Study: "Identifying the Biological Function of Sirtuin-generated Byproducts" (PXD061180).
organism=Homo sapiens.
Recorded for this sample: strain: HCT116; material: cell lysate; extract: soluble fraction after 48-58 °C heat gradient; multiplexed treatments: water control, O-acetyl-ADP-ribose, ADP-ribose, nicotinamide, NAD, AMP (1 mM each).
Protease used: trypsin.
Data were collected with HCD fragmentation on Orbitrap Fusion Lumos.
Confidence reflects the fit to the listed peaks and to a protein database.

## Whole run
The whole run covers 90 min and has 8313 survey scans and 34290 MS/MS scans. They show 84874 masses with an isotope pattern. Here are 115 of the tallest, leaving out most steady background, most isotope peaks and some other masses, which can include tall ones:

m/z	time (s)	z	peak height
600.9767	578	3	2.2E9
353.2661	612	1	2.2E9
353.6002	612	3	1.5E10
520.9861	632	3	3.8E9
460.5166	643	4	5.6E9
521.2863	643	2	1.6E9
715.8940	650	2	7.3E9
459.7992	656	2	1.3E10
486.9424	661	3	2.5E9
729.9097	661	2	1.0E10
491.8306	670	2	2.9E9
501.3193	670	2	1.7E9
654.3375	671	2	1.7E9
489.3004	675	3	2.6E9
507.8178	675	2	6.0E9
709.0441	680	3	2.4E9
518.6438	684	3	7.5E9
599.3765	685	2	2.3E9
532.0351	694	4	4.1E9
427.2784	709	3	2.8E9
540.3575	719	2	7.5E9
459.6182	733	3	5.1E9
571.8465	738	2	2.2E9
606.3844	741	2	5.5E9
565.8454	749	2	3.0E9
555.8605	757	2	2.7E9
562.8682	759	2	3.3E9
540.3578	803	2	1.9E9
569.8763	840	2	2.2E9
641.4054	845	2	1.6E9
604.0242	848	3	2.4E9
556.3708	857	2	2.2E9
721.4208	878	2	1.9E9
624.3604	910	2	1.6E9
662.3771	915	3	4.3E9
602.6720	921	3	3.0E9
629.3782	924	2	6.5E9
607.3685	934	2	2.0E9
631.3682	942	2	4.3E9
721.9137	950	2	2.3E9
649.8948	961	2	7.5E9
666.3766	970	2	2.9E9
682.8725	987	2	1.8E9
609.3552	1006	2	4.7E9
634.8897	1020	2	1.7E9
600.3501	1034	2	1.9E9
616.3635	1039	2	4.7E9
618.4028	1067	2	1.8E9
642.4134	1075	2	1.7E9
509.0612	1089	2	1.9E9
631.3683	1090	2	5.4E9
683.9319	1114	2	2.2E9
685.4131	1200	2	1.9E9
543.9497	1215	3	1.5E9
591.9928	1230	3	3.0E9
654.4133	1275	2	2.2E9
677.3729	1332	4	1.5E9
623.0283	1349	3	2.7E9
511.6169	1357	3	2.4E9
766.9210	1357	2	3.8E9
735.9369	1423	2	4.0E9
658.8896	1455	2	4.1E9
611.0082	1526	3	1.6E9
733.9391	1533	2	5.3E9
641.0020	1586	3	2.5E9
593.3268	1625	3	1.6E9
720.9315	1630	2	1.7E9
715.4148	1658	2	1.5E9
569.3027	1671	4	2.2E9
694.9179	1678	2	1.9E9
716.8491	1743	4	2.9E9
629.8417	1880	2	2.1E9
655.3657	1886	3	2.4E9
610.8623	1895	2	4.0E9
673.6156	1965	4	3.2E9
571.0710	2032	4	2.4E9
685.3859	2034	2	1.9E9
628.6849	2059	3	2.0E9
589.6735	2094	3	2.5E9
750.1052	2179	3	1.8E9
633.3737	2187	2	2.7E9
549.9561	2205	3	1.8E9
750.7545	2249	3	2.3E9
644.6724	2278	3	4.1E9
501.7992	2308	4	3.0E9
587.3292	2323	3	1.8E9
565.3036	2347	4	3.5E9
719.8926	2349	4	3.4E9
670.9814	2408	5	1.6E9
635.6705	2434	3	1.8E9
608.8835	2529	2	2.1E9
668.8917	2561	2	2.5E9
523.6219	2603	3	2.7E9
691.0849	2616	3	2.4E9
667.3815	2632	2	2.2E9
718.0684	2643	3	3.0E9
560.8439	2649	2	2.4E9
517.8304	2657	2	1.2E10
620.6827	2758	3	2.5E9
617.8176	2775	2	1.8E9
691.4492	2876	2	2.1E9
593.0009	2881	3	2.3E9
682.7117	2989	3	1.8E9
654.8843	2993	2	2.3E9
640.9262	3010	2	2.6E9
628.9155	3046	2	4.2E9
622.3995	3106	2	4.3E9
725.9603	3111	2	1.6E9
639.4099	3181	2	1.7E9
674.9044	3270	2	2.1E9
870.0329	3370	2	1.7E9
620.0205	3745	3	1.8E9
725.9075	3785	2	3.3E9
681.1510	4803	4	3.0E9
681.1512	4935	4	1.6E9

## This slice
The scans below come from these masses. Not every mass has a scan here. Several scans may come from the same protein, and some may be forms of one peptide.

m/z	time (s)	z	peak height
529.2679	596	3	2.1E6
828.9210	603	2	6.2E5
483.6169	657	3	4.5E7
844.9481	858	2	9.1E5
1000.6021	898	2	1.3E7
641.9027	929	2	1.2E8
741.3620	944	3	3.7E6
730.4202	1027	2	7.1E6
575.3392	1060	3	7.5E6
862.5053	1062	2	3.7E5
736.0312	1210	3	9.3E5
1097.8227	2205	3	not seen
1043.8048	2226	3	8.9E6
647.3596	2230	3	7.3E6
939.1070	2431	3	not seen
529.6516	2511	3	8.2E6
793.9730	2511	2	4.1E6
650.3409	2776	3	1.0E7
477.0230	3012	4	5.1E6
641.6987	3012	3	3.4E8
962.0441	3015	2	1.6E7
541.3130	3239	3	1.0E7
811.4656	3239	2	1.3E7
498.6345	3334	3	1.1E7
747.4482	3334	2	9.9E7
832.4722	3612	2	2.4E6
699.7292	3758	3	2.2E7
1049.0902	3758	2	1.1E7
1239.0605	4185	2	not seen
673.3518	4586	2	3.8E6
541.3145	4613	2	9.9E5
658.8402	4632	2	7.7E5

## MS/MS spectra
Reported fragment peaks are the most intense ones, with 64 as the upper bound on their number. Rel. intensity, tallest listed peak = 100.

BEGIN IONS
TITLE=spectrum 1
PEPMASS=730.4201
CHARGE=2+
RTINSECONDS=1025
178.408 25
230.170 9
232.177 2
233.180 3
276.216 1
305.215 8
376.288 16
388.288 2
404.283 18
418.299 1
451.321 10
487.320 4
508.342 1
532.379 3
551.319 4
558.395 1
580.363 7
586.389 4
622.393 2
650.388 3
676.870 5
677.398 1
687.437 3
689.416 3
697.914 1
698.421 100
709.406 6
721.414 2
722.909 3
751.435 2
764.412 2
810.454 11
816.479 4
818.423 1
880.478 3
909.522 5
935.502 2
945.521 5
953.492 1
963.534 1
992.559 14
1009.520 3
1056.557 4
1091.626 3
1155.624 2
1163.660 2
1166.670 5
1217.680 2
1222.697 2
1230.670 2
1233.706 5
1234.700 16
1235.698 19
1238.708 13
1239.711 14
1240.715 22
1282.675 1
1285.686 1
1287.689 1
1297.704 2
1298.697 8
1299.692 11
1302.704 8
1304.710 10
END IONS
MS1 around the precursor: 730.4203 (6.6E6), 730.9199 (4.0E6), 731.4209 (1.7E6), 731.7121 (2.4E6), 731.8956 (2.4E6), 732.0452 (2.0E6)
Leading candidate: [TMTpro]-VM[Oxidation]VTEEK[TMTpro] (0.99)
Protein: Ribonuclease H2 subunit C (RNASEH2C, Q8TDP1)
Peak identities:
  451.321 y1
  580.363 y2
  709.406 y3
  810.454 y4
  909.522 y5
  1056.557 y6
  404.283 b1
  551.319 b2
  650.388 b3
  751.435 b4
  880.478 b5
  1009.520 b6
  992.559 y6-CH4SO
  487.320 b2-CH4SO
  586.389 b3-CH4SO
  687.437 b4-CH4SO
  816.479 b5-CH4SO
  945.521 b6-CH4SO
  376.288 a1
  622.393 a3
  698.421 parent-CH4SO^2+
  721.414 parent-H2O^2+
  305.215 whole tag

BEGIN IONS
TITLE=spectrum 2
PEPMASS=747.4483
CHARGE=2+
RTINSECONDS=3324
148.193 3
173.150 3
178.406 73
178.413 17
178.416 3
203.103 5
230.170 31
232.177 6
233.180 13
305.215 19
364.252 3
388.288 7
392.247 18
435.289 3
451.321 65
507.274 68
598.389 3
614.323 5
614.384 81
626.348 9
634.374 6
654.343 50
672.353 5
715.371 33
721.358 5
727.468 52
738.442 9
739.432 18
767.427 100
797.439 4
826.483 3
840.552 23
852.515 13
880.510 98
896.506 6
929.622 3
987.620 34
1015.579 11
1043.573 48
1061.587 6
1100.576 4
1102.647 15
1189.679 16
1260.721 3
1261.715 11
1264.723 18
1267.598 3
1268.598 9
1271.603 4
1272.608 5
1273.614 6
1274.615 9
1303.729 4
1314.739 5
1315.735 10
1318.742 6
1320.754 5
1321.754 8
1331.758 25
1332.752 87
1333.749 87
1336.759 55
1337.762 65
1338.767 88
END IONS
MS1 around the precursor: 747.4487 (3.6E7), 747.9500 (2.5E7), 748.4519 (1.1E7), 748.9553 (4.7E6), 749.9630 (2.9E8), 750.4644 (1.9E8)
Leading candidate: [TMTpro]-SDFLLYK[TMTpro] (0.99)
Protein: Cathepsin B (CTSB, P07858)
Peak identities:
  451.321 y1
  614.384 y2
  727.468 y3
  840.552 y4
  987.620 y5
  1102.647 y6
  392.247 b1
  507.274 b2
  654.343 b3
  767.427 b4
  880.510 b5
  1043.573 b6
  364.252 a1
  626.348 a3
  739.432 a4
  852.515 a5
  1015.579 a6
  738.442 parent-H2O^2+
  305.215 whole tag

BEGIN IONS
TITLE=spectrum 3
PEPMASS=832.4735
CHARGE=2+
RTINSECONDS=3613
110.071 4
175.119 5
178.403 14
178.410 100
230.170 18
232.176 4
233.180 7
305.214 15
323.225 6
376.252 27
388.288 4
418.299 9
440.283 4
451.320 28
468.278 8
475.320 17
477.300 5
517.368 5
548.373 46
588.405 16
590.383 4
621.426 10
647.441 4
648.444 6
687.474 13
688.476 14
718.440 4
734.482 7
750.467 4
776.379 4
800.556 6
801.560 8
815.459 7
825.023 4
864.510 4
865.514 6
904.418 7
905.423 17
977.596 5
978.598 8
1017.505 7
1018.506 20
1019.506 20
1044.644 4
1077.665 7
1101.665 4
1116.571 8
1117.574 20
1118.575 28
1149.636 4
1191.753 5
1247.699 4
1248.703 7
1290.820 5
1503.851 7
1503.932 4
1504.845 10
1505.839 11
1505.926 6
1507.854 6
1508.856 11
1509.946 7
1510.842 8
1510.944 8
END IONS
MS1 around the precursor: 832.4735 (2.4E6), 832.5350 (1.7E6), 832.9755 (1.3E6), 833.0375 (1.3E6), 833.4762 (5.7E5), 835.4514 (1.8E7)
Leading candidate: [TMTpro]-YC[Carbamidomethyl]FEIVPK[TMTpro] (0.98)
Protein: Receptor-type tyrosine-protein phosphatase eta (PTPRJ, Q12913)
Peak identities:
  451.320 y1
  548.373 y2
  647.441 y3
  468.278 b1
  904.418 b4
  1017.505 b5
  1116.571 b6
  440.283 a1
  305.214 whole tag

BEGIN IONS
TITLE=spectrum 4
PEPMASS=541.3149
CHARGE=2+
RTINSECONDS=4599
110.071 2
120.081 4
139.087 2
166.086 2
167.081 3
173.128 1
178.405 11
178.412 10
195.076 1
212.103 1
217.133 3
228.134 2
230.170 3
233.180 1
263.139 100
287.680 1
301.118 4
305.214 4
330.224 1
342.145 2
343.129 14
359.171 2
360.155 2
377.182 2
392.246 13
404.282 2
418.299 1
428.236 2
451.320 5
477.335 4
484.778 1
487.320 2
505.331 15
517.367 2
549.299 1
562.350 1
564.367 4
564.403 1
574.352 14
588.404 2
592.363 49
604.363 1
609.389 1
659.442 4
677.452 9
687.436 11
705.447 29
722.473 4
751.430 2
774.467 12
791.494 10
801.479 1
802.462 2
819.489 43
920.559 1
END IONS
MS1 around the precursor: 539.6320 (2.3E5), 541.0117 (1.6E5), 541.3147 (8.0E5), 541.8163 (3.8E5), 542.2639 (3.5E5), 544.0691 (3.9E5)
Leading candidate: [TMTpro]-SLSLNPF (0.99)
Protein: Cell division cycle protein 27 homolog (CDC27, P30260)
Peak identities:
  166.086 y1
  263.139 y2
  377.182 y3
  392.246 b1
  505.331 b2
  592.363 b3
  705.447 b4
  819.489 b5
  359.171 y3-H2O
  360.155 y3-NH3
  487.320 b2-H2O
  574.352 b3-H2O
  687.436 b4-H2O
  801.479 b5-H2O
  802.462 b5-NH3
  477.335 a2
  564.367 a3
  677.452 a4
  791.494 a5
  212.103 internal NP
  228.134 internal LN
  120.081 imm. F
  305.214 whole tag

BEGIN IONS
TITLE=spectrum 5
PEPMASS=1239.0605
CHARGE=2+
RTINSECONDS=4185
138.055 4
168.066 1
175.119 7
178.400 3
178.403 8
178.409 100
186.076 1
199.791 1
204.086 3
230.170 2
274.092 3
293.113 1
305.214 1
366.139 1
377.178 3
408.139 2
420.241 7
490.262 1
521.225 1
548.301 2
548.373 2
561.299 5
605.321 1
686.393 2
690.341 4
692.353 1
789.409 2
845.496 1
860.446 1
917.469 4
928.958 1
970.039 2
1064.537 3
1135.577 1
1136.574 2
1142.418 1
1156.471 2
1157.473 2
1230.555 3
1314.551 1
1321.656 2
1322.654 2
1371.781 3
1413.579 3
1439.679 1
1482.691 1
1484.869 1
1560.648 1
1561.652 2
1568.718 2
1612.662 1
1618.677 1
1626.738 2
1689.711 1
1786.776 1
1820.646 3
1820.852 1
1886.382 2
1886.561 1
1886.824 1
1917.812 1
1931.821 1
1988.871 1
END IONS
Leading candidate: [TMTpro]-DQGSC[Carbamidomethyl]GSC[Carbamidomethyl]WAFGAVEAISDR (0.99)
Protein: Cathepsin B (CTSB, P07858)
Peak identities:
  175.119 y1
  377.178 y3
  490.262 y4
  561.299 y5
  690.341 y6
  789.409 y7
  860.446 y8
  917.469 y9
  1064.537 y10
  1135.577 y11
  1321.656 y12
  1568.718 y14
  420.241 b1
  548.301 b2
  605.321 b3
  692.353 b4
  1156.471 b8
  1413.579 b10
  1560.648 b11
  1230.555 parent-NH3^2+
  305.214 whole tag
  1157.473 b8 isotope
  1322.654 y12 isotope
  1561.652 b11 isotope

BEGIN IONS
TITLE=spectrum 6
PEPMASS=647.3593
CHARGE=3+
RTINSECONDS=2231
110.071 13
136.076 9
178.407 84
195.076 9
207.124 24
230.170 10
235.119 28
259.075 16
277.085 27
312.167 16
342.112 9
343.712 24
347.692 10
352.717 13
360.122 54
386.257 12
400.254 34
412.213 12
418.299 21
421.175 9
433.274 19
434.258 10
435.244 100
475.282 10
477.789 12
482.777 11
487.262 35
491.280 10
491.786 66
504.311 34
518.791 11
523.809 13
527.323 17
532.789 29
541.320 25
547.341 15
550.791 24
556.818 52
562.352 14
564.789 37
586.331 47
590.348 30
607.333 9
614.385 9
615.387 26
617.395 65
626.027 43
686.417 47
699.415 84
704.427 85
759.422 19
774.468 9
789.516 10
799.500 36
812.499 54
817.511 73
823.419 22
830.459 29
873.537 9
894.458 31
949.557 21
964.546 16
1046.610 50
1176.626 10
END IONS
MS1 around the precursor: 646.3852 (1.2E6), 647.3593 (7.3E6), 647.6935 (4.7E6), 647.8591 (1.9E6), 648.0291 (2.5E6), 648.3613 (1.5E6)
Leading candidate: [TMTpro]-LQ[Deamidated]M[Oxidation]EAPHIIVGTPGR (0.99)
Protein: Eukaryotic initiation factor 4A-I (EIF4A1, P60842)
Peak identities:
  487.262 y5
  586.331 y6
  699.415 y7
  812.499 y8
  949.557 y9
  475.282 y9^2+
  1046.610 y10
  523.809 y10^2+
  418.299 b1
  547.341 b2
  823.419 b4
  894.458 b5
  564.789 b7^2+
  312.167 y3-NH3
  759.422 b4-CH4SO
  830.459 b5-CH4SO
  626.027 parent-CH4SO^3+
  110.071 imm. H

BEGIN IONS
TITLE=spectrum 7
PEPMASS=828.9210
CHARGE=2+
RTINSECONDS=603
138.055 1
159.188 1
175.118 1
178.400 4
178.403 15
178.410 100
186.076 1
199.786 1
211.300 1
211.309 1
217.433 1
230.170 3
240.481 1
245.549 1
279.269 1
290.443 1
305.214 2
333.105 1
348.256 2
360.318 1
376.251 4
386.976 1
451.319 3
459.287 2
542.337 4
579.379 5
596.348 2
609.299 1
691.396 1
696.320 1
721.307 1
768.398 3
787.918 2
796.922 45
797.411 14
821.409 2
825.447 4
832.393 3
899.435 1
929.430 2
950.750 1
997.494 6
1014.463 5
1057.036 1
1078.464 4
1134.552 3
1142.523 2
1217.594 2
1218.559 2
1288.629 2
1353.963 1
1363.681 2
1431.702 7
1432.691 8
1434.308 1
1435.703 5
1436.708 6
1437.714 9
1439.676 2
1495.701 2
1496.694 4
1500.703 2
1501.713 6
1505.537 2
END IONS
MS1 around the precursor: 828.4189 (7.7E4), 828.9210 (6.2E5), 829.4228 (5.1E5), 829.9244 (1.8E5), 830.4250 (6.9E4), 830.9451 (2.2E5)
Leading candidate: [TMTpro]-AM[Oxidation]HGDMDQK[TMTpro] (0.80); else something else (0.20)
Protein: Eukaryotic initiation factor 4A-I (EIF4A1, P60842), if the peptide is right
Peak identities:
  451.319 y1
  579.379 y2
  825.447 y4
  997.494 y6
  1134.552 y7
  376.251 b1
  832.393 b5
  1078.464 b7
  1217.594 y8-CH4SO
  459.287 b2-CH4SO
  596.348 b3-CH4SO
  768.398 b5-CH4SO
  899.435 b6-CH4SO
  1014.463 b7-CH4SO
  1142.523 b8-CH4SO
  348.256 a1
  796.922 parent-CH4SO^2+
  305.214 whole tag

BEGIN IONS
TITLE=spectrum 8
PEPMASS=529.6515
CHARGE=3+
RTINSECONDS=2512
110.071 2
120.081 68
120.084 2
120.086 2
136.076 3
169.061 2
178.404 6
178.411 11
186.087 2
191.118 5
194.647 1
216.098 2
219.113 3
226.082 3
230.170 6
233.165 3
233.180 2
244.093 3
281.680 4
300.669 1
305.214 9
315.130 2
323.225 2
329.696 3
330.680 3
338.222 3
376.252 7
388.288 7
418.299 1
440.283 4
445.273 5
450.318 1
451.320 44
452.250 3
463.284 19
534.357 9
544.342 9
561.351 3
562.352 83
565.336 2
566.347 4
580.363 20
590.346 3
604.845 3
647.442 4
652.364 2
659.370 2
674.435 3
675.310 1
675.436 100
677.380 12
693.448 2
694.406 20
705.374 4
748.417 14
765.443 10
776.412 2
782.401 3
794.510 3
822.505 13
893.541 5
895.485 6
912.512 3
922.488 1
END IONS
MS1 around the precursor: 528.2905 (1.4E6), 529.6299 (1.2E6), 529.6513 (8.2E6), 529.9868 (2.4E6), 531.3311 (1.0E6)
Leading candidate: [TMTpro]-ASVLFANEK[TMTpro] (0.99)
Protein: Cell division cycle protein 27 homolog (CDC27, P30260)
Peak identities:
  451.320 y1
  580.363 y2
  694.406 y3
  765.443 y4
  912.512 y5
  376.252 b1
  463.284 b2
  562.352 b3
  675.436 b4
  822.505 b5
  893.541 b6
  281.680 y2-H2O^2+
  677.380 y3-NH3
  748.417 y4-NH3
  895.485 y5-NH3
  445.273 b2-H2O
  544.342 b3-H2O
  534.357 a3
  647.442 a4
  794.510 a5
  186.087 internal AN
  191.118 internal FA-CO
  216.098 internal NE-CO
  219.113 internal FA
  226.082 internal NE-H2O
  244.093 internal NE
  315.130 internal ANE
  120.081 imm. F
  305.214 whole tag

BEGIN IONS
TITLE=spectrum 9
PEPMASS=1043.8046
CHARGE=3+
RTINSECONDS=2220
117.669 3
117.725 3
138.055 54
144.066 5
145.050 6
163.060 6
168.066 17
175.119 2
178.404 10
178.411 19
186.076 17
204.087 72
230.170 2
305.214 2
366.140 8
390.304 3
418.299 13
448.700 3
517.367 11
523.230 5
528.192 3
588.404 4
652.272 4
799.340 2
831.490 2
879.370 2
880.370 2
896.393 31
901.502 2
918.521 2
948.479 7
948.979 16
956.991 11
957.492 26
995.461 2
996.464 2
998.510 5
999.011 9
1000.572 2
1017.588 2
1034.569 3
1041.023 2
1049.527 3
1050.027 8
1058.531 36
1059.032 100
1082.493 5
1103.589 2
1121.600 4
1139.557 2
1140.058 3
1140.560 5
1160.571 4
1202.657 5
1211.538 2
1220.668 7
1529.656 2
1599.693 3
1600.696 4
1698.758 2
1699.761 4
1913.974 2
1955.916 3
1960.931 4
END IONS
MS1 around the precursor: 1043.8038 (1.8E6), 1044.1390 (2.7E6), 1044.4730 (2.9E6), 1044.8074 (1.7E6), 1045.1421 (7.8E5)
Leading candidate: [TMTpro]-LVAN[Glycan:HexNAc2Hex5]ESVPFETSC[Carbamidomethyl]R (0.90)
Protein: Transmembrane prolyl 4-hydroxylase (P4HTM, Q9NXG6)
Peak identities:
  175.119 y1
  523.230 y4
  652.272 y5
  799.340 y6
  896.393 y7
  448.700 y7^2+
  995.461 y8
  1082.493 y9
  1211.538 y10
  418.299 b1
  517.367 b2
  588.404 b3
  831.490 b5
  918.521 b6
  1017.588 b7
  879.370 y7-NH3
  901.502 b6-NH3
  1000.572 b7-NH3
  390.304 a1
  138.055 HexNAc fragment oxonium
  144.066 HexNAc fragment oxonium
  168.066 HexNAc-2H2O oxonium
  186.076 HexNAc-H2O oxonium
  204.087 HexNAc oxonium
  366.140 HexHexNAc oxonium
  528.192 Hex2HexNAc oxonium
  956.991 Y0^2+
  1058.531 Y1^2+
  305.214 whole tag
  996.464 y8 isotope

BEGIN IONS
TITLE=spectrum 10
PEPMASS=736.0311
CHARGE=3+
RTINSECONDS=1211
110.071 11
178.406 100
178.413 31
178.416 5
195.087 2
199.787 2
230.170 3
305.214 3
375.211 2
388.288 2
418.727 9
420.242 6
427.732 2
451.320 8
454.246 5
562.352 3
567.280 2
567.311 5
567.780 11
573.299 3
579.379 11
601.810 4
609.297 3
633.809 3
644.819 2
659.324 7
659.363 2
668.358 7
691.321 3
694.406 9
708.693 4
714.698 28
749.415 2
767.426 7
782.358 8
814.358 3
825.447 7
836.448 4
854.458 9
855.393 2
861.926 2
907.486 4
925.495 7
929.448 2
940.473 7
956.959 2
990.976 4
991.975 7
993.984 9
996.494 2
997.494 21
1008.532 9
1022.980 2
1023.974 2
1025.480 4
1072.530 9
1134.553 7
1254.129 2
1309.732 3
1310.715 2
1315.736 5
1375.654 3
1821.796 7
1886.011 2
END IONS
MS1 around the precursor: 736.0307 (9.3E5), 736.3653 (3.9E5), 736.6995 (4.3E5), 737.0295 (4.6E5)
Leading candidate: [TMTpro]-DFTVSAM[Oxidation]HGDMDQK[TMTpro] (0.99)
Protein: Eukaryotic initiation factor 4A-I (EIF4A1, P60842)
Peak identities:
  451.320 y1
  579.379 y2
  694.406 y3
  825.447 y4
  940.473 y5
  997.494 y6
  1134.553 y7
  567.780 y7^2+
  420.242 b1
  567.311 b2
  668.358 b3
  767.426 b4
  854.458 b5
  925.495 b6
  1072.530 b7
  633.809 b9^2+
  691.321 b10^2+
  814.358 b12^2+
  562.352 y2-NH3
  1375.654 y10-CH4SO
  749.415 b4-H2O
  836.448 b5-H2O
  907.486 b6-H2O
  1008.532 b7-CH4SO
  714.698 parent-CH4SO^3+
  110.071 imm. H
  305.214 whole tag

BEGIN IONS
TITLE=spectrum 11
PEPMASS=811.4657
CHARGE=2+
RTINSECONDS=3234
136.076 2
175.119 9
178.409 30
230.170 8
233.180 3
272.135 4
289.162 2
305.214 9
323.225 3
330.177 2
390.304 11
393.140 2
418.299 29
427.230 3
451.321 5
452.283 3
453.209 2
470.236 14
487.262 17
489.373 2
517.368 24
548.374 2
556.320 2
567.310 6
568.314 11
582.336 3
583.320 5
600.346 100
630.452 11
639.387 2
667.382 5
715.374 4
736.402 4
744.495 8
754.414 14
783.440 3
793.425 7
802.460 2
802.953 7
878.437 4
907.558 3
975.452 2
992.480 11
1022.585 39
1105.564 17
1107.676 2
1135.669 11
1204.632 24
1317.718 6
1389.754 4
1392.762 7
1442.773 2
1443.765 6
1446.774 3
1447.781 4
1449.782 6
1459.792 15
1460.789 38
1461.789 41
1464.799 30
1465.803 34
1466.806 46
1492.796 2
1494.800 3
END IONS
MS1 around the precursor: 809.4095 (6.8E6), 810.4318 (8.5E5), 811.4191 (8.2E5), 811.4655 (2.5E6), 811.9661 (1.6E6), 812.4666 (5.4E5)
Leading candidate: [TMTpro]-LVINYDLPTNR (0.99)
Protein: Eukaryotic initiation factor 4A-I (EIF4A1, P60842) (or a close relative)
Peak identities:
  175.119 y1
  289.162 y2
  487.262 y4
  600.346 y5
  715.374 y6
  878.437 y7
  992.480 y8
  1105.564 y9
  1204.632 y10
  418.299 b1
  517.368 b2
  630.452 b3
  744.495 b4
  907.558 b5
  1022.585 b6
  1135.669 b7
  272.135 y2-NH3
  470.236 y4-NH3
  582.336 y5-H2O
  583.320 y5-NH3
  975.452 y8-NH3
  390.304 a1
  489.373 a2
  1107.676 a7
  802.460 parent-H2O^2+
  802.953 parent-NH3^2+
  393.140 internal NYD
  136.076 imm. Y
  305.214 whole tag

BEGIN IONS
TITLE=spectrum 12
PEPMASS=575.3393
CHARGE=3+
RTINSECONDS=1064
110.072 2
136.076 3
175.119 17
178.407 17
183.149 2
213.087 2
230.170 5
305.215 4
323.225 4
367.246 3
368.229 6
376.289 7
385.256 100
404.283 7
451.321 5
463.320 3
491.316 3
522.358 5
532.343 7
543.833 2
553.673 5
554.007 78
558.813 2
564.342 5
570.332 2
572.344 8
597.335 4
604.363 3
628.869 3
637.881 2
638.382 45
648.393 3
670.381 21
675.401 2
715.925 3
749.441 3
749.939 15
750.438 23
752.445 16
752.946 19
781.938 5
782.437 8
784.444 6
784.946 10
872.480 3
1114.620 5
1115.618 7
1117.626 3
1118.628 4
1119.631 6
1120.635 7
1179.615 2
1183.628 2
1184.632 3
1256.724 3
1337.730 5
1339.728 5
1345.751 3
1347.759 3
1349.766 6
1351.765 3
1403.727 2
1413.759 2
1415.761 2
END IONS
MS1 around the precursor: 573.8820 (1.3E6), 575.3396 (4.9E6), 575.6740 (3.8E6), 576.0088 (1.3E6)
Leading candidate: [TMTpro]-VSM[Oxidation]GK[TMTpro]PDPLR (0.99)
Protein: Ribonuclease H2 subunit C (RNASEH2C, Q8TDP1)
Peak identities:
  175.119 y1
  385.256 y3
  597.335 y5
  543.833 y7^2+
  404.283 b1
  491.316 b2
  564.342 b5^2+
  670.381 b7^2+
  367.246 y3-H2O
  368.229 y3-NH3
  1256.724 y9-CH4SO
  376.289 a1
  463.320 a2
  554.007 parent-CH4SO^3+
  305.215 whole tag

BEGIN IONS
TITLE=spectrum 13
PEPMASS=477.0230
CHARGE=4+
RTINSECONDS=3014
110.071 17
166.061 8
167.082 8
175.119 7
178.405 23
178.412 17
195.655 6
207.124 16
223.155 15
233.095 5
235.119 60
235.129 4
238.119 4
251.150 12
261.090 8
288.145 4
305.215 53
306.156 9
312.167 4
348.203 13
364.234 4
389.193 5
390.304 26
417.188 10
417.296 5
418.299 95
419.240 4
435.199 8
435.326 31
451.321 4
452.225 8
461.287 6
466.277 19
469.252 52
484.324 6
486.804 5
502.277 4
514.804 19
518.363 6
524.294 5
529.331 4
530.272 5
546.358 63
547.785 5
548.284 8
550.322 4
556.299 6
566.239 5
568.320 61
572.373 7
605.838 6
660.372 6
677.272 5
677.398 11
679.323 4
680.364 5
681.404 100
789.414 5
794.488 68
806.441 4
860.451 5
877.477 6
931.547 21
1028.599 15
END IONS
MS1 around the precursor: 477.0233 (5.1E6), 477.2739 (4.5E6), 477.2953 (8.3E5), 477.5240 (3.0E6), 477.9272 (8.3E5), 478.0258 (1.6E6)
Leading candidate: [TMTpro]-LQMEAPHIIVGT[Dehydrated]PGR (0.85); else something else (0.15)
Protein: Eukaryotic initiation factor 4A-I (EIF4A1, P60842)
Peak identities:
  175.119 y1
  469.252 y5
  235.129 y5^2+
  568.320 y6
  681.404 y7
  794.488 y8
  931.547 y9
  466.277 y9^2+
  1028.599 y10
  514.804 y10^2+
  550.322 y11^2+
  680.364 y13^2+
  418.299 b1
  546.358 b2
  677.398 b3
  806.441 b4
  877.477 b5
  556.299 b7^2+
  312.167 y3-NH3
  452.225 y5-NH3
  605.838 y12-H2O^2+
  529.331 b2-NH3
  660.372 b3-NH3
  789.414 b4-NH3
  860.451 b5-NH3
  547.785 b7-NH3^2+
  390.304 a1
  518.363 a2
  207.124 internal PH-CO
  223.155 internal HI-CO
  233.095 internal ME-CO
  235.119 internal PH
  238.119 internal GT[Dehydrated]P
  251.150 internal HI
  261.090 internal ME
  306.156 internal APH
  348.203 internal PHI
  364.234 internal HII
  419.240 internal APHI
  435.199 internal EAPH
  461.287 internal PHII
  110.071 imm. H
  305.215 whole tag

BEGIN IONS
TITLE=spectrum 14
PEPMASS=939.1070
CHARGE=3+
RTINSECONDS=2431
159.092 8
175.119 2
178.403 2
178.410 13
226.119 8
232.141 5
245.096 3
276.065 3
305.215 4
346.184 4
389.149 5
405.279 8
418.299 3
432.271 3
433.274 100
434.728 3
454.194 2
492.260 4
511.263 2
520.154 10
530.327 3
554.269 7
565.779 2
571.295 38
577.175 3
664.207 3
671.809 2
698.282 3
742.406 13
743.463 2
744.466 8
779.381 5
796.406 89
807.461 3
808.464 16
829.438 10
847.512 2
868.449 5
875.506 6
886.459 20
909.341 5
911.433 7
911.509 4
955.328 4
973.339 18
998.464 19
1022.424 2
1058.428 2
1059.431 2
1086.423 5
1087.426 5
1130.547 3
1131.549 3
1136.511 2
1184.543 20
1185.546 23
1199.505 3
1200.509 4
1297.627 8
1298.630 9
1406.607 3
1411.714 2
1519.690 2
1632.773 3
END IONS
Leading candidate: [TMTpro]-QPPDSGPM[Oxidation]C[Carbamidomethyl]DLLWSDPQPQNGR (0.99)
Protein: Serine/threonine-protein phosphatase 5 (PPP5C, P53041)
Peak identities:
  175.119 y1
  232.141 y2
  346.184 y3
  571.295 y5
  796.406 y7
  911.433 y8
  998.464 y9
  1184.543 y10
  1297.627 y11
  433.274 b1
  530.327 b2
  742.406 b4
  829.438 b5
  886.459 b6
  1130.547 b8
  554.269 y5-NH3
  779.381 y7-NH3
  868.449 b6-H2O
  405.279 a1
  226.119 internal PQ
  245.096 internal PM[Oxidation]
  276.065 internal C[Carbamidomethyl]D
  389.149 internal C[Carbamidomethyl]DL
  454.194 internal PPDSG
  520.154 internal PM[Oxidation]C[Carbamidomethyl]D
  159.092 imm. W
  305.215 whole tag
  1131.549 b8 isotope
  1185.546 y10 isotope
  1298.630 y11 isotope

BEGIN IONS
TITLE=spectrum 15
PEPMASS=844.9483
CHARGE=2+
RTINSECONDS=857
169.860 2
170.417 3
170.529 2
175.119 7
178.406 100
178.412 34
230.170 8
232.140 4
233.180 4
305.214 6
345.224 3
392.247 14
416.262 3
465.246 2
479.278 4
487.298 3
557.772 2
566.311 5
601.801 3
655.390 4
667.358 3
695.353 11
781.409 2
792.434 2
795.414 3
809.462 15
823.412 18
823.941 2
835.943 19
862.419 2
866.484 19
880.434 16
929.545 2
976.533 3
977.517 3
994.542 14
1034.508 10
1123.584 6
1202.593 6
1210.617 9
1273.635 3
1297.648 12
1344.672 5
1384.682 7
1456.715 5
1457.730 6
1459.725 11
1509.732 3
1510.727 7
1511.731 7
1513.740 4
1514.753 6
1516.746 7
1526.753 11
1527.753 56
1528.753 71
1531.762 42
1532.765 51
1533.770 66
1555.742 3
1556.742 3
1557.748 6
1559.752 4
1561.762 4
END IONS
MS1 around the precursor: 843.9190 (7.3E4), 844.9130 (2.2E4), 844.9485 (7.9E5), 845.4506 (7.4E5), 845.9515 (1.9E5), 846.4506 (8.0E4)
Leading candidate: [TMTpro]-SSSEQGPGPAAALGR (0.99)
Protein: DNL-type zinc finger protein (DNLZ, Q5SXM8)
Peak identities:
  175.119 y1
  232.140 y2
  345.224 y3
  416.262 y4
  487.298 y5
  655.390 y7
  809.462 y9
  866.484 y10
  994.542 y11
  1123.584 y12
  1210.617 y13
  1297.648 y14
  392.247 b1
  479.278 b2
  566.311 b3
  695.353 b4
  823.412 b5
  880.434 b6
  1034.508 b8
  1202.593 b10
  1273.635 b11
  1344.672 b12
  792.434 y9-NH3
  977.517 y11-NH3
  862.419 b6-H2O
  667.358 a4
  795.414 a5
  835.943 parent-H2O^2+
  465.246 internal PGPAAA
  305.214 whole tag

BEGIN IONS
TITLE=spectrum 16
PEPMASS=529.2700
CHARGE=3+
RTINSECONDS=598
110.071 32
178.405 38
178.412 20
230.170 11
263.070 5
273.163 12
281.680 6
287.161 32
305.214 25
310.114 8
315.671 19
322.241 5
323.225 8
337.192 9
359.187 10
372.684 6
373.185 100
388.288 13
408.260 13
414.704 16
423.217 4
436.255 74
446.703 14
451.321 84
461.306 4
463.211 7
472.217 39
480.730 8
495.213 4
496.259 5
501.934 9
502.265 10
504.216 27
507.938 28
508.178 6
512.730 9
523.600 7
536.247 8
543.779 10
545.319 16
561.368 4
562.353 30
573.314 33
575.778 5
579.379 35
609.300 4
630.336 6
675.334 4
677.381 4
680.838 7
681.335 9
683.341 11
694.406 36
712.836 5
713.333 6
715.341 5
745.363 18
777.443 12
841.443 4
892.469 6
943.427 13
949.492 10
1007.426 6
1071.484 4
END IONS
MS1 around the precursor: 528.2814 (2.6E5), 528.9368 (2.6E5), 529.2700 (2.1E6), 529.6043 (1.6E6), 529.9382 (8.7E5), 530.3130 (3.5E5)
Against scan 10, the neutral mass is about 620.28 Da lighter. Shared peaks include scan 10's y1, y2 and y3. Moved by the same mass, divided by the ion's charge: that scan's b12^2+ to 504.216 (b6^2+ here).
Leading candidate: [TMTpro]-MHGDM[Oxidation]DQK[TMTpro] (0.99)
Protein: Eukaryotic initiation factor 4A-I (EIF4A1, P60842)
Peak identities:
  451.321 y1
  579.379 y2
  694.406 y3
  841.443 y4
  575.778 y7^2+
  436.255 b1
  573.314 b2
  287.161 b2^2+
  630.336 b3
  315.671 b3^2+
  745.363 b4
  373.185 b4^2+
  446.703 b5^2+
  1007.426 b6
  504.216 b6^2+
  561.368 y2-H2O
  562.353 y2-NH3
  281.680 y2-NH3^2+
  677.381 y3-NH3
  777.443 y4-CH4SO
  892.469 y5-CH4SO
  949.492 y6-CH4SO
  543.779 y7-CH4SO^2+
  943.427 b6-CH4SO
  495.213 b6-H2O^2+
  1071.484 b7-CH4SO
  408.260 a1
  545.319 a2
  507.938 parent-CH4SO^3+
  523.600 parent-NH3^3+
  263.070 internal DM[Oxidation]
  310.114 internal HGD
  110.071 imm. H
  305.214 whole tag

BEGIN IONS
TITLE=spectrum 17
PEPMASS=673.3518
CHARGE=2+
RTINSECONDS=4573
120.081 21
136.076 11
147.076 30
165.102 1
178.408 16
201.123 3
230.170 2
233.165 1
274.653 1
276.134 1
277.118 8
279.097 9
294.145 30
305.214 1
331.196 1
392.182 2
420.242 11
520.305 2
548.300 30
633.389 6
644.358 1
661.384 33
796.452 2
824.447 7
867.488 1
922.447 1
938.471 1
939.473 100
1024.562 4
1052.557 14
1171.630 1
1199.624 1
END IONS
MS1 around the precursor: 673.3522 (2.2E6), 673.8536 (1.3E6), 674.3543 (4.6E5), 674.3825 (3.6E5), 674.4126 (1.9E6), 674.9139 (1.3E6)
Leading candidate: [TMTpro]-DQIYDIFQ (0.99)
Protein: Eukaryotic initiation factor 4A-I (EIF4A1, P60842)
Peak identities:
  147.076 y1
  294.145 y2
  420.242 b1
  548.300 b2
  661.384 b3
  824.447 b4
  939.473 b5
  1052.557 b6
  1199.624 b7
  276.134 y2-H2O
  277.118 y2-NH3
  644.358 b3-NH3
  922.447 b5-NH3
  520.305 a2
  633.389 a3
  796.452 a4
  1024.562 a6
  1171.630 a7
  279.097 internal YD
  392.182 internal IYD
  120.081 imm. F
  136.076 imm. Y
  305.214 whole tag

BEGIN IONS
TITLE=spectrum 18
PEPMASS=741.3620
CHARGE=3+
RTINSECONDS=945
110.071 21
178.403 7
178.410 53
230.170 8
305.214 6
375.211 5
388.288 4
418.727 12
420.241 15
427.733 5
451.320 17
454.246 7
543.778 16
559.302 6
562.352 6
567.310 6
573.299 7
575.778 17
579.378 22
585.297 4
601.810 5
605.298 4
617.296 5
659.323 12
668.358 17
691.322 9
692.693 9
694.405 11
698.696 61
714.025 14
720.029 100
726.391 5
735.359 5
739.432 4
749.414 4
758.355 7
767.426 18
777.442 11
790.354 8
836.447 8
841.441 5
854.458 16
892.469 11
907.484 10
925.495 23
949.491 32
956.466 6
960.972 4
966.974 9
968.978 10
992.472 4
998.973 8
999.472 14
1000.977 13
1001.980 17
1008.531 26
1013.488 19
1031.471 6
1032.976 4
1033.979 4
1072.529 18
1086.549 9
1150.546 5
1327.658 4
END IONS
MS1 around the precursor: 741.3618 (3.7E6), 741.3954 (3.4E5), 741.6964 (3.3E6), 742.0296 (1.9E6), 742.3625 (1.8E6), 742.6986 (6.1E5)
Relative to scan 10, this peptide measures about 15.99 Da heavier. The peaks in common include that scan's b4, b5, b6, b7, b10^2+, y1, y2 and y3. Moved by the same mass, divided by the ion's charge: scan 10's y4 to 841.441, y5 to 956.466, y6 to 1013.488, y7 to 1150.546, y7^2+ to 575.778.
Leading candidate: [TMTpro]-DFTVSAM[Oxidation]HGDM[Oxidation]DQK[TMTpro] (0.99)
Protein: Eukaryotic initiation factor 4A-I (EIF4A1, P60842)
Peak identities:
  451.320 y1
  579.378 y2
  694.405 y3
  841.441 y4
  956.466 y5
  1013.488 y6
  1150.546 y7
  575.778 y7^2+
  420.241 b1
  567.310 b2
  668.358 b3
  767.426 b4
  854.458 b5
  925.495 b6
  1072.529 b7
  605.298 b8^2+
  691.322 b10^2+
  562.352 y2-NH3
  777.442 y4-CH4SO
  892.469 y5-CH4SO
  949.491 y6-CH4SO
  1086.549 y7-CH4SO
  543.778 y7-CH4SO^2+
  749.414 b4-H2O
  836.447 b5-H2O
  907.484 b6-H2O
  1008.531 b7-CH4SO
  739.432 a4
  720.029 parent-CH4SO^3+
  735.359 parent-H2O^3+
  110.071 imm. H
  305.214 whole tag

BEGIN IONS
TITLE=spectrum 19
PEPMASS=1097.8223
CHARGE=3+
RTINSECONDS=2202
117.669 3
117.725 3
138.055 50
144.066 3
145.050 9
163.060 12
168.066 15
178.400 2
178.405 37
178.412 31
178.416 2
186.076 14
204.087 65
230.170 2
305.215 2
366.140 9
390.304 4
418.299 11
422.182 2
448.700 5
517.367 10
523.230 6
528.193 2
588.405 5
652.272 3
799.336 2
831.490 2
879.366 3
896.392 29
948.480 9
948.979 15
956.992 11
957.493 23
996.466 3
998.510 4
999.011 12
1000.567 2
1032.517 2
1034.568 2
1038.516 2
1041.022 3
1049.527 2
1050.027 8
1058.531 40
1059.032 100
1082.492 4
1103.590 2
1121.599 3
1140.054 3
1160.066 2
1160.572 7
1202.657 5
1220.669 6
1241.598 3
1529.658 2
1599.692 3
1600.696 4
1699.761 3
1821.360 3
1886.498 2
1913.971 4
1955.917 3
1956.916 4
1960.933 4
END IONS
Leading candidate: [TMTpro]-LVAN[Glycan:HexNAc2Hex6]ESVPFETSC[Carbamidomethyl]R (0.90)
Protein: Transmembrane prolyl 4-hydroxylase (P4HTM, Q9NXG6)
Peak identities:
  422.182 y3
  523.230 y4
  652.272 y5
  799.336 y6
  896.392 y7
  448.700 y7^2+
  1082.492 y9
  418.299 b1
  517.367 b2
  588.405 b3
  831.490 b5
  879.366 y7-NH3
  1000.567 b7-NH3
  390.304 a1
  138.055 HexNAc fragment oxonium
  144.066 HexNAc fragment oxonium
  168.066 HexNAc-2H2O oxonium
  186.076 HexNAc-H2O oxonium
  204.087 HexNAc oxonium
  366.140 HexHexNAc oxonium
  528.193 Hex2HexNAc oxonium
  956.992 Y0^2+
  1058.531 Y1^2+
  1160.066 Y2^2+
  305.215 whole tag
  957.493 Y0^2+ isotope
  1059.032 Y1^2+ isotope

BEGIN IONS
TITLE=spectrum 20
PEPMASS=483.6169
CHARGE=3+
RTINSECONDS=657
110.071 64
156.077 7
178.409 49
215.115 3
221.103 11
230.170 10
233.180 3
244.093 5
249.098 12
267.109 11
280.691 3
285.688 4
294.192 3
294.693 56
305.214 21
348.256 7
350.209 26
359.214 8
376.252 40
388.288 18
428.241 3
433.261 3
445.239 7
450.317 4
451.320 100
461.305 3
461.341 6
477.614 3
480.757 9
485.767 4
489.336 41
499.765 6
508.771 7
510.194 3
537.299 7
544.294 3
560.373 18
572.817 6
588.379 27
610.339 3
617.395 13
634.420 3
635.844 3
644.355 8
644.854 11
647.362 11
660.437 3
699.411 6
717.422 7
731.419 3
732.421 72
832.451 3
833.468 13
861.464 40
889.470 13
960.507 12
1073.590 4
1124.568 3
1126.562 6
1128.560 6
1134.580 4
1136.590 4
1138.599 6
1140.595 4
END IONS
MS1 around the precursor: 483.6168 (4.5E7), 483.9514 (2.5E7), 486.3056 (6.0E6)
Leading candidate: [TMTpro]-AIAGDEHK[TMTpro] (0.99)
Protein: Serine/threonine-protein phosphatase 5 (PPP5C, P53041)
Peak identities:
  451.320 y1
  588.379 y2
  294.693 y2^2+
  717.422 y3
  359.214 y3^2+
  832.451 y4
  889.470 y5
  445.239 y5^2+
  960.507 y6
  480.757 y6^2+
  1073.590 y7
  537.299 y7^2+
  376.252 b1
  489.336 b2
  560.373 b3
  617.395 b4
  732.421 b5
  861.464 b6
  499.765 b7^2+
  699.411 y3-H2O
  350.209 y3-H2O^2+
  348.256 a1
  461.341 a2
  833.468 a6
  477.614 parent-H2O^3+
  244.093 internal AGD
  249.098 internal EH-H2O
  267.109 internal EH
  110.071 imm. H
  305.214 whole tag

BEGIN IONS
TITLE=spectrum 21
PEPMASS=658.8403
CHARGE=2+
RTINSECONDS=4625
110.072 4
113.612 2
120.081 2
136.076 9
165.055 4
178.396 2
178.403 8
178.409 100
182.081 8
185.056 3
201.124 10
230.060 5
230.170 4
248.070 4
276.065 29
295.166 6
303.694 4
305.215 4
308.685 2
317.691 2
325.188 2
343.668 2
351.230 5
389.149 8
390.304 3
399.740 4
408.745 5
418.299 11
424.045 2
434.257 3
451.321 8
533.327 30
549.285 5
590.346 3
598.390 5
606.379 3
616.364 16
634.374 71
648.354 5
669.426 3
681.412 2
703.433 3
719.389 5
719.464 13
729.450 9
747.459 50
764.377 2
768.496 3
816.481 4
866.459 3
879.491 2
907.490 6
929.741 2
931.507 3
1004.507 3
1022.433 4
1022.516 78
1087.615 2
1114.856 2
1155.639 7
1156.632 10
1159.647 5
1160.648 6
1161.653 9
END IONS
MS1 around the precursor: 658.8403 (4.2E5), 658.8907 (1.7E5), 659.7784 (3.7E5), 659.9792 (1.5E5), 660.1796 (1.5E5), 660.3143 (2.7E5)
Leading candidate: [TMTpro]-LDTLC[Carbamidomethyl]DLY (0.99)
Protein: Eukaryotic initiation factor 4A-I (EIF4A1, P60842) (or a close relative)
Peak identities:
  182.081 y1
  295.166 y2
  418.299 b1
  533.327 b2
  634.374 b3
  747.459 b4
  907.490 b5
  1022.516 b6
  616.364 b3-H2O
  729.450 b4-H2O
  1004.507 b6-H2O
  390.304 a1
  606.379 a3
  719.464 a4
  879.491 a5
  248.070 internal C[Carbamidomethyl]D-CO
  276.065 internal C[Carbamidomethyl]D
  389.149 internal LC[Carbamidomethyl]D
  136.076 imm. Y
  305.215 whole tag

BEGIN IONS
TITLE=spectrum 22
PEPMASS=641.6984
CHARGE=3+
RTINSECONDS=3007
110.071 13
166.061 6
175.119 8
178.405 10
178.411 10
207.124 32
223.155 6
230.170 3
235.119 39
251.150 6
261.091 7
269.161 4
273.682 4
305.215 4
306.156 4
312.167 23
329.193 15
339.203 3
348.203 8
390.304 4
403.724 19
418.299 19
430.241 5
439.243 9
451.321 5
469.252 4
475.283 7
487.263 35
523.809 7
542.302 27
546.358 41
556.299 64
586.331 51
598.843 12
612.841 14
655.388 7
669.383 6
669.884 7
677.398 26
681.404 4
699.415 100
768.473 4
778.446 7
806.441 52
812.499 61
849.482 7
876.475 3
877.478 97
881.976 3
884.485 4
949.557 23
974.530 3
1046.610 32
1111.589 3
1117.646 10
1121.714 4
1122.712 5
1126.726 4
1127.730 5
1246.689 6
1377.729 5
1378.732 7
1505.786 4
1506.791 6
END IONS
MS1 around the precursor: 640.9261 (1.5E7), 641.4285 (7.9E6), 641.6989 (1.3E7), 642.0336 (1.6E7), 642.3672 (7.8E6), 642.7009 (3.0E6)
Compared with scan 13, this peptide measures about 18.01 Da heavier. The peaks in common include that scan's b1, b2, b3, b4, b5, b7^2+ and y1. Moved by the same mass: scan 13's y5 to 487.263, y6 to 586.331, y7 to 699.415, y8 to 812.499, y9 to 949.557.
Leading candidate: [TMTpro]-LQMEAPHIIVGTPGR (0.99)
Protein: Eukaryotic initiation factor 4A-I (EIF4A1, P60842)
Peak identities:
  175.119 y1
  329.193 y3
  430.241 y4
  487.263 y5
  586.331 y6
  699.415 y7
  812.499 y8
  949.557 y9
  475.283 y9^2+
  1046.610 y10
  523.809 y10^2+
  1117.646 y11
  1246.689 y12
  1377.729 y13
  1505.786 y14
  418.299 b1
  546.358 b2
  677.398 b3
  806.441 b4
  877.478 b5
  974.530 b6
  1111.589 b7
  556.299 b7^2+
  612.841 b8^2+
  669.383 b9^2+
  312.167 y3-NH3
  469.252 y5-H2O
  681.404 y7-H2O
  390.304 a1
  778.446 a4
  849.482 a5
  207.124 internal PH-CO
  223.155 internal HI-CO
  235.119 internal PH
  251.150 internal HI
  261.091 internal ME
  306.156 internal APH
  348.203 internal PHI
  110.071 imm. H
  305.215 whole tag
  669.884 b9^2+ isotope
  1378.732 y13 isotope
  1506.791 y14 isotope

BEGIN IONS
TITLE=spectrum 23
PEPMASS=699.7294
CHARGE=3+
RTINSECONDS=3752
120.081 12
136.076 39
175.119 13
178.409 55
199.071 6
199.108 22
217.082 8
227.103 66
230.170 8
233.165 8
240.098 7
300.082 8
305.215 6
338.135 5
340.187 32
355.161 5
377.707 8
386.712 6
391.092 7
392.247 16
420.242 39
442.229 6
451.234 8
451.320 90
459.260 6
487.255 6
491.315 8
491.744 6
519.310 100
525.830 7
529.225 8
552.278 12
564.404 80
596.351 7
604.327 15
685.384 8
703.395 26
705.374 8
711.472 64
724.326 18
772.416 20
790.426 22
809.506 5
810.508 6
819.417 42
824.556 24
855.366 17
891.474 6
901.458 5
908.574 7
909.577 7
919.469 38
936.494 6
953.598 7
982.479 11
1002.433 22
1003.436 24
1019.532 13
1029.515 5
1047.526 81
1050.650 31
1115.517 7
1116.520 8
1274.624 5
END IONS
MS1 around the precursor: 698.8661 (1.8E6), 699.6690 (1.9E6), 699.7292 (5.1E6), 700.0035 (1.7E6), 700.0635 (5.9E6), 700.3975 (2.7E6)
Leading candidate: [TMTpro]-DVPSSEQPELFLK[TMTpro] (0.99)
Protein: Serine/threonine-protein phosphatase 2A 56 kDa regulatory subunit epsilon isoform (PPP2R5E, Q16537)
Peak identities:
  451.320 y1
  564.404 y2
  711.472 y3
  824.556 y4
  953.598 y5
  1050.650 y6
  525.830 y6^2+
  420.242 b1
  519.310 b2
  703.395 b4
  790.426 b5
  919.469 b6
  1047.526 b7
  685.384 b4-H2O
  772.416 b5-H2O
  901.458 b6-H2O
  1029.515 b7-H2O
  392.247 a1
  491.315 a2
  891.474 a6
  1019.532 a7
  199.071 internal SE-H2O
  199.108 internal PE-CO
  217.082 internal SE
  227.103 internal PE
  340.187 internal PEL
  355.161 internal EQP
  487.255 internal PELF
  529.225 internal PSSEQ
  120.081 imm. F
  305.215 whole tag

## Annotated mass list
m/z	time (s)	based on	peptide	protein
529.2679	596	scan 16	[TMTpro]-MHGDM[Oxidation]DQK[TMTpro]	EIF4A1
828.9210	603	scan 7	[TMTpro]-AM[Oxidation]HGDMDQK[TMTpro] (uncertain)	EIF4A1, if the peptide is right
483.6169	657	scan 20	[TMTpro]-AIAGDEHK[TMTpro]	PPP5C
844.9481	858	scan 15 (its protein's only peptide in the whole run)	[TMTpro]-SSSEQGPGPAAALGR	DNLZ (rests on one peptide)
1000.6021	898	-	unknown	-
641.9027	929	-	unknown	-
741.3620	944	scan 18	[TMTpro]-DFTVSAM[Oxidation]HGDM[Oxidation]DQK[TMTpro]	EIF4A1
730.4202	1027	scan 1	[TMTpro]-VM[Oxidation]VTEEK[TMTpro]	RNASEH2C
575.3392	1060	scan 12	[TMTpro]-VSM[Oxidation]GK[TMTpro]PDPLR	RNASEH2C
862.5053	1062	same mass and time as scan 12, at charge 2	[TMTpro]-VSM[Oxidation]GK[TMTpro]PDPLR	RNASEH2C
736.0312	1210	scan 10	[TMTpro]-DFTVSAM[Oxidation]HGDMDQK[TMTpro]	EIF4A1
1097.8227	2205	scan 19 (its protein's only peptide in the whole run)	[TMTpro]-LVAN[Glycan:HexNAc2Hex6]ESVPFETSC[Carbamidomethyl]R	P4HTM (rests on one peptide)
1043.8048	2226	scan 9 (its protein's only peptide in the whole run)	[TMTpro]-LVAN[Glycan:HexNAc2Hex5]ESVPFETSC[Carbamidomethyl]R	P4HTM (rests on one peptide)
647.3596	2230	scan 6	[TMTpro]-LQ[Deamidated]M[Oxidation]EAPHIIVGTPGR	EIF4A1
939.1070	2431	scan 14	[TMTpro]-QPPDSGPM[Oxidation]C[Carbamidomethyl]DLLWSDPQPQNGR	PPP5C
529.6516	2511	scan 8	[TMTpro]-ASVLFANEK[TMTpro]	CDC27
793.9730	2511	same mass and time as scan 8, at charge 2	[TMTpro]-ASVLFANEK[TMTpro]	CDC27
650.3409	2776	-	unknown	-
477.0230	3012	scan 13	[TMTpro]-LQMEAPHIIVGT[Dehydrated]PGR	EIF4A1
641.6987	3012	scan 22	[TMTpro]-LQMEAPHIIVGTPGR	EIF4A1
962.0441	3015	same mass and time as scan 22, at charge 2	[TMTpro]-LQMEAPHIIVGTPGR	EIF4A1
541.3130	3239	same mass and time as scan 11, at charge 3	[TMTpro]-LVINYDLPTNR	EIF4A1 (or a close relative)
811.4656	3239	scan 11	[TMTpro]-LVINYDLPTNR	EIF4A1 (or a close relative)
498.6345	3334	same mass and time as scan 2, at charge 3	[TMTpro]-SDFLLYK[TMTpro]	CTSB
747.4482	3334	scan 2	[TMTpro]-SDFLLYK[TMTpro]	CTSB
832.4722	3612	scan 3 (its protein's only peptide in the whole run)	[TMTpro]-YC[Carbamidomethyl]FEIVPK[TMTpro]	PTPRJ (rests on one peptide)
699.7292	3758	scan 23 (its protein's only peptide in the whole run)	[TMTpro]-DVPSSEQPELFLK[TMTpro]	PPP2R5E (rests on one peptide)
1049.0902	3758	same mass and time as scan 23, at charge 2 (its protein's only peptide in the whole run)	[TMTpro]-DVPSSEQPELFLK[TMTpro]	PPP2R5E (rests on one peptide)
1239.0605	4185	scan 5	[TMTpro]-DQGSC[Carbamidomethyl]GSC[Carbamidomethyl]WAFGAVEAISDR	CTSB
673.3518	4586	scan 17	[TMTpro]-DQIYDIFQ	EIF4A1
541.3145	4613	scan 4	[TMTpro]-SLSLNPF	CDC27
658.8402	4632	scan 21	[TMTpro]-LDTLC[Carbamidomethyl]DLY	EIF4A1 (or a close relative)

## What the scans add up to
- Scans 1 and 12: 2 peptides of Ribonuclease H2 subunit C (RNASEH2C, Q8TDP1). These scans cover residues 83-89 and 91-100 of its 164 residues.
- Scans 2 and 5: 2 peptides of Cathepsin B (CTSB, P07858). These scans cover residues 101-120 and 257-263 of its 339 residues.
- Scans 4 and 8: 2 peptides of Cell division cycle protein 27 homolog (CDC27, P30260). These scans cover residues 141-147 and 710-718 of its 824 residues.
- Scans 6, 10, 11, 13, 16, 17, 18, 21 and 22: 6 peptides of Eukaryotic initiation factor 4A-I (EIF4A1, P60842). These scans cover residues 147-161, 194-201, 260-267, 296-309 and 343-353 of its 406 residues. 2 of the peptides could also come from a close relative. Scan 7 may belong here too.
- Scans 14 and 20: 2 peptides of Serine/threonine-protein phosphatase 5 (PPP5C, P53041). These scans cover residues 151-158 and 374-395 of its 499 residues.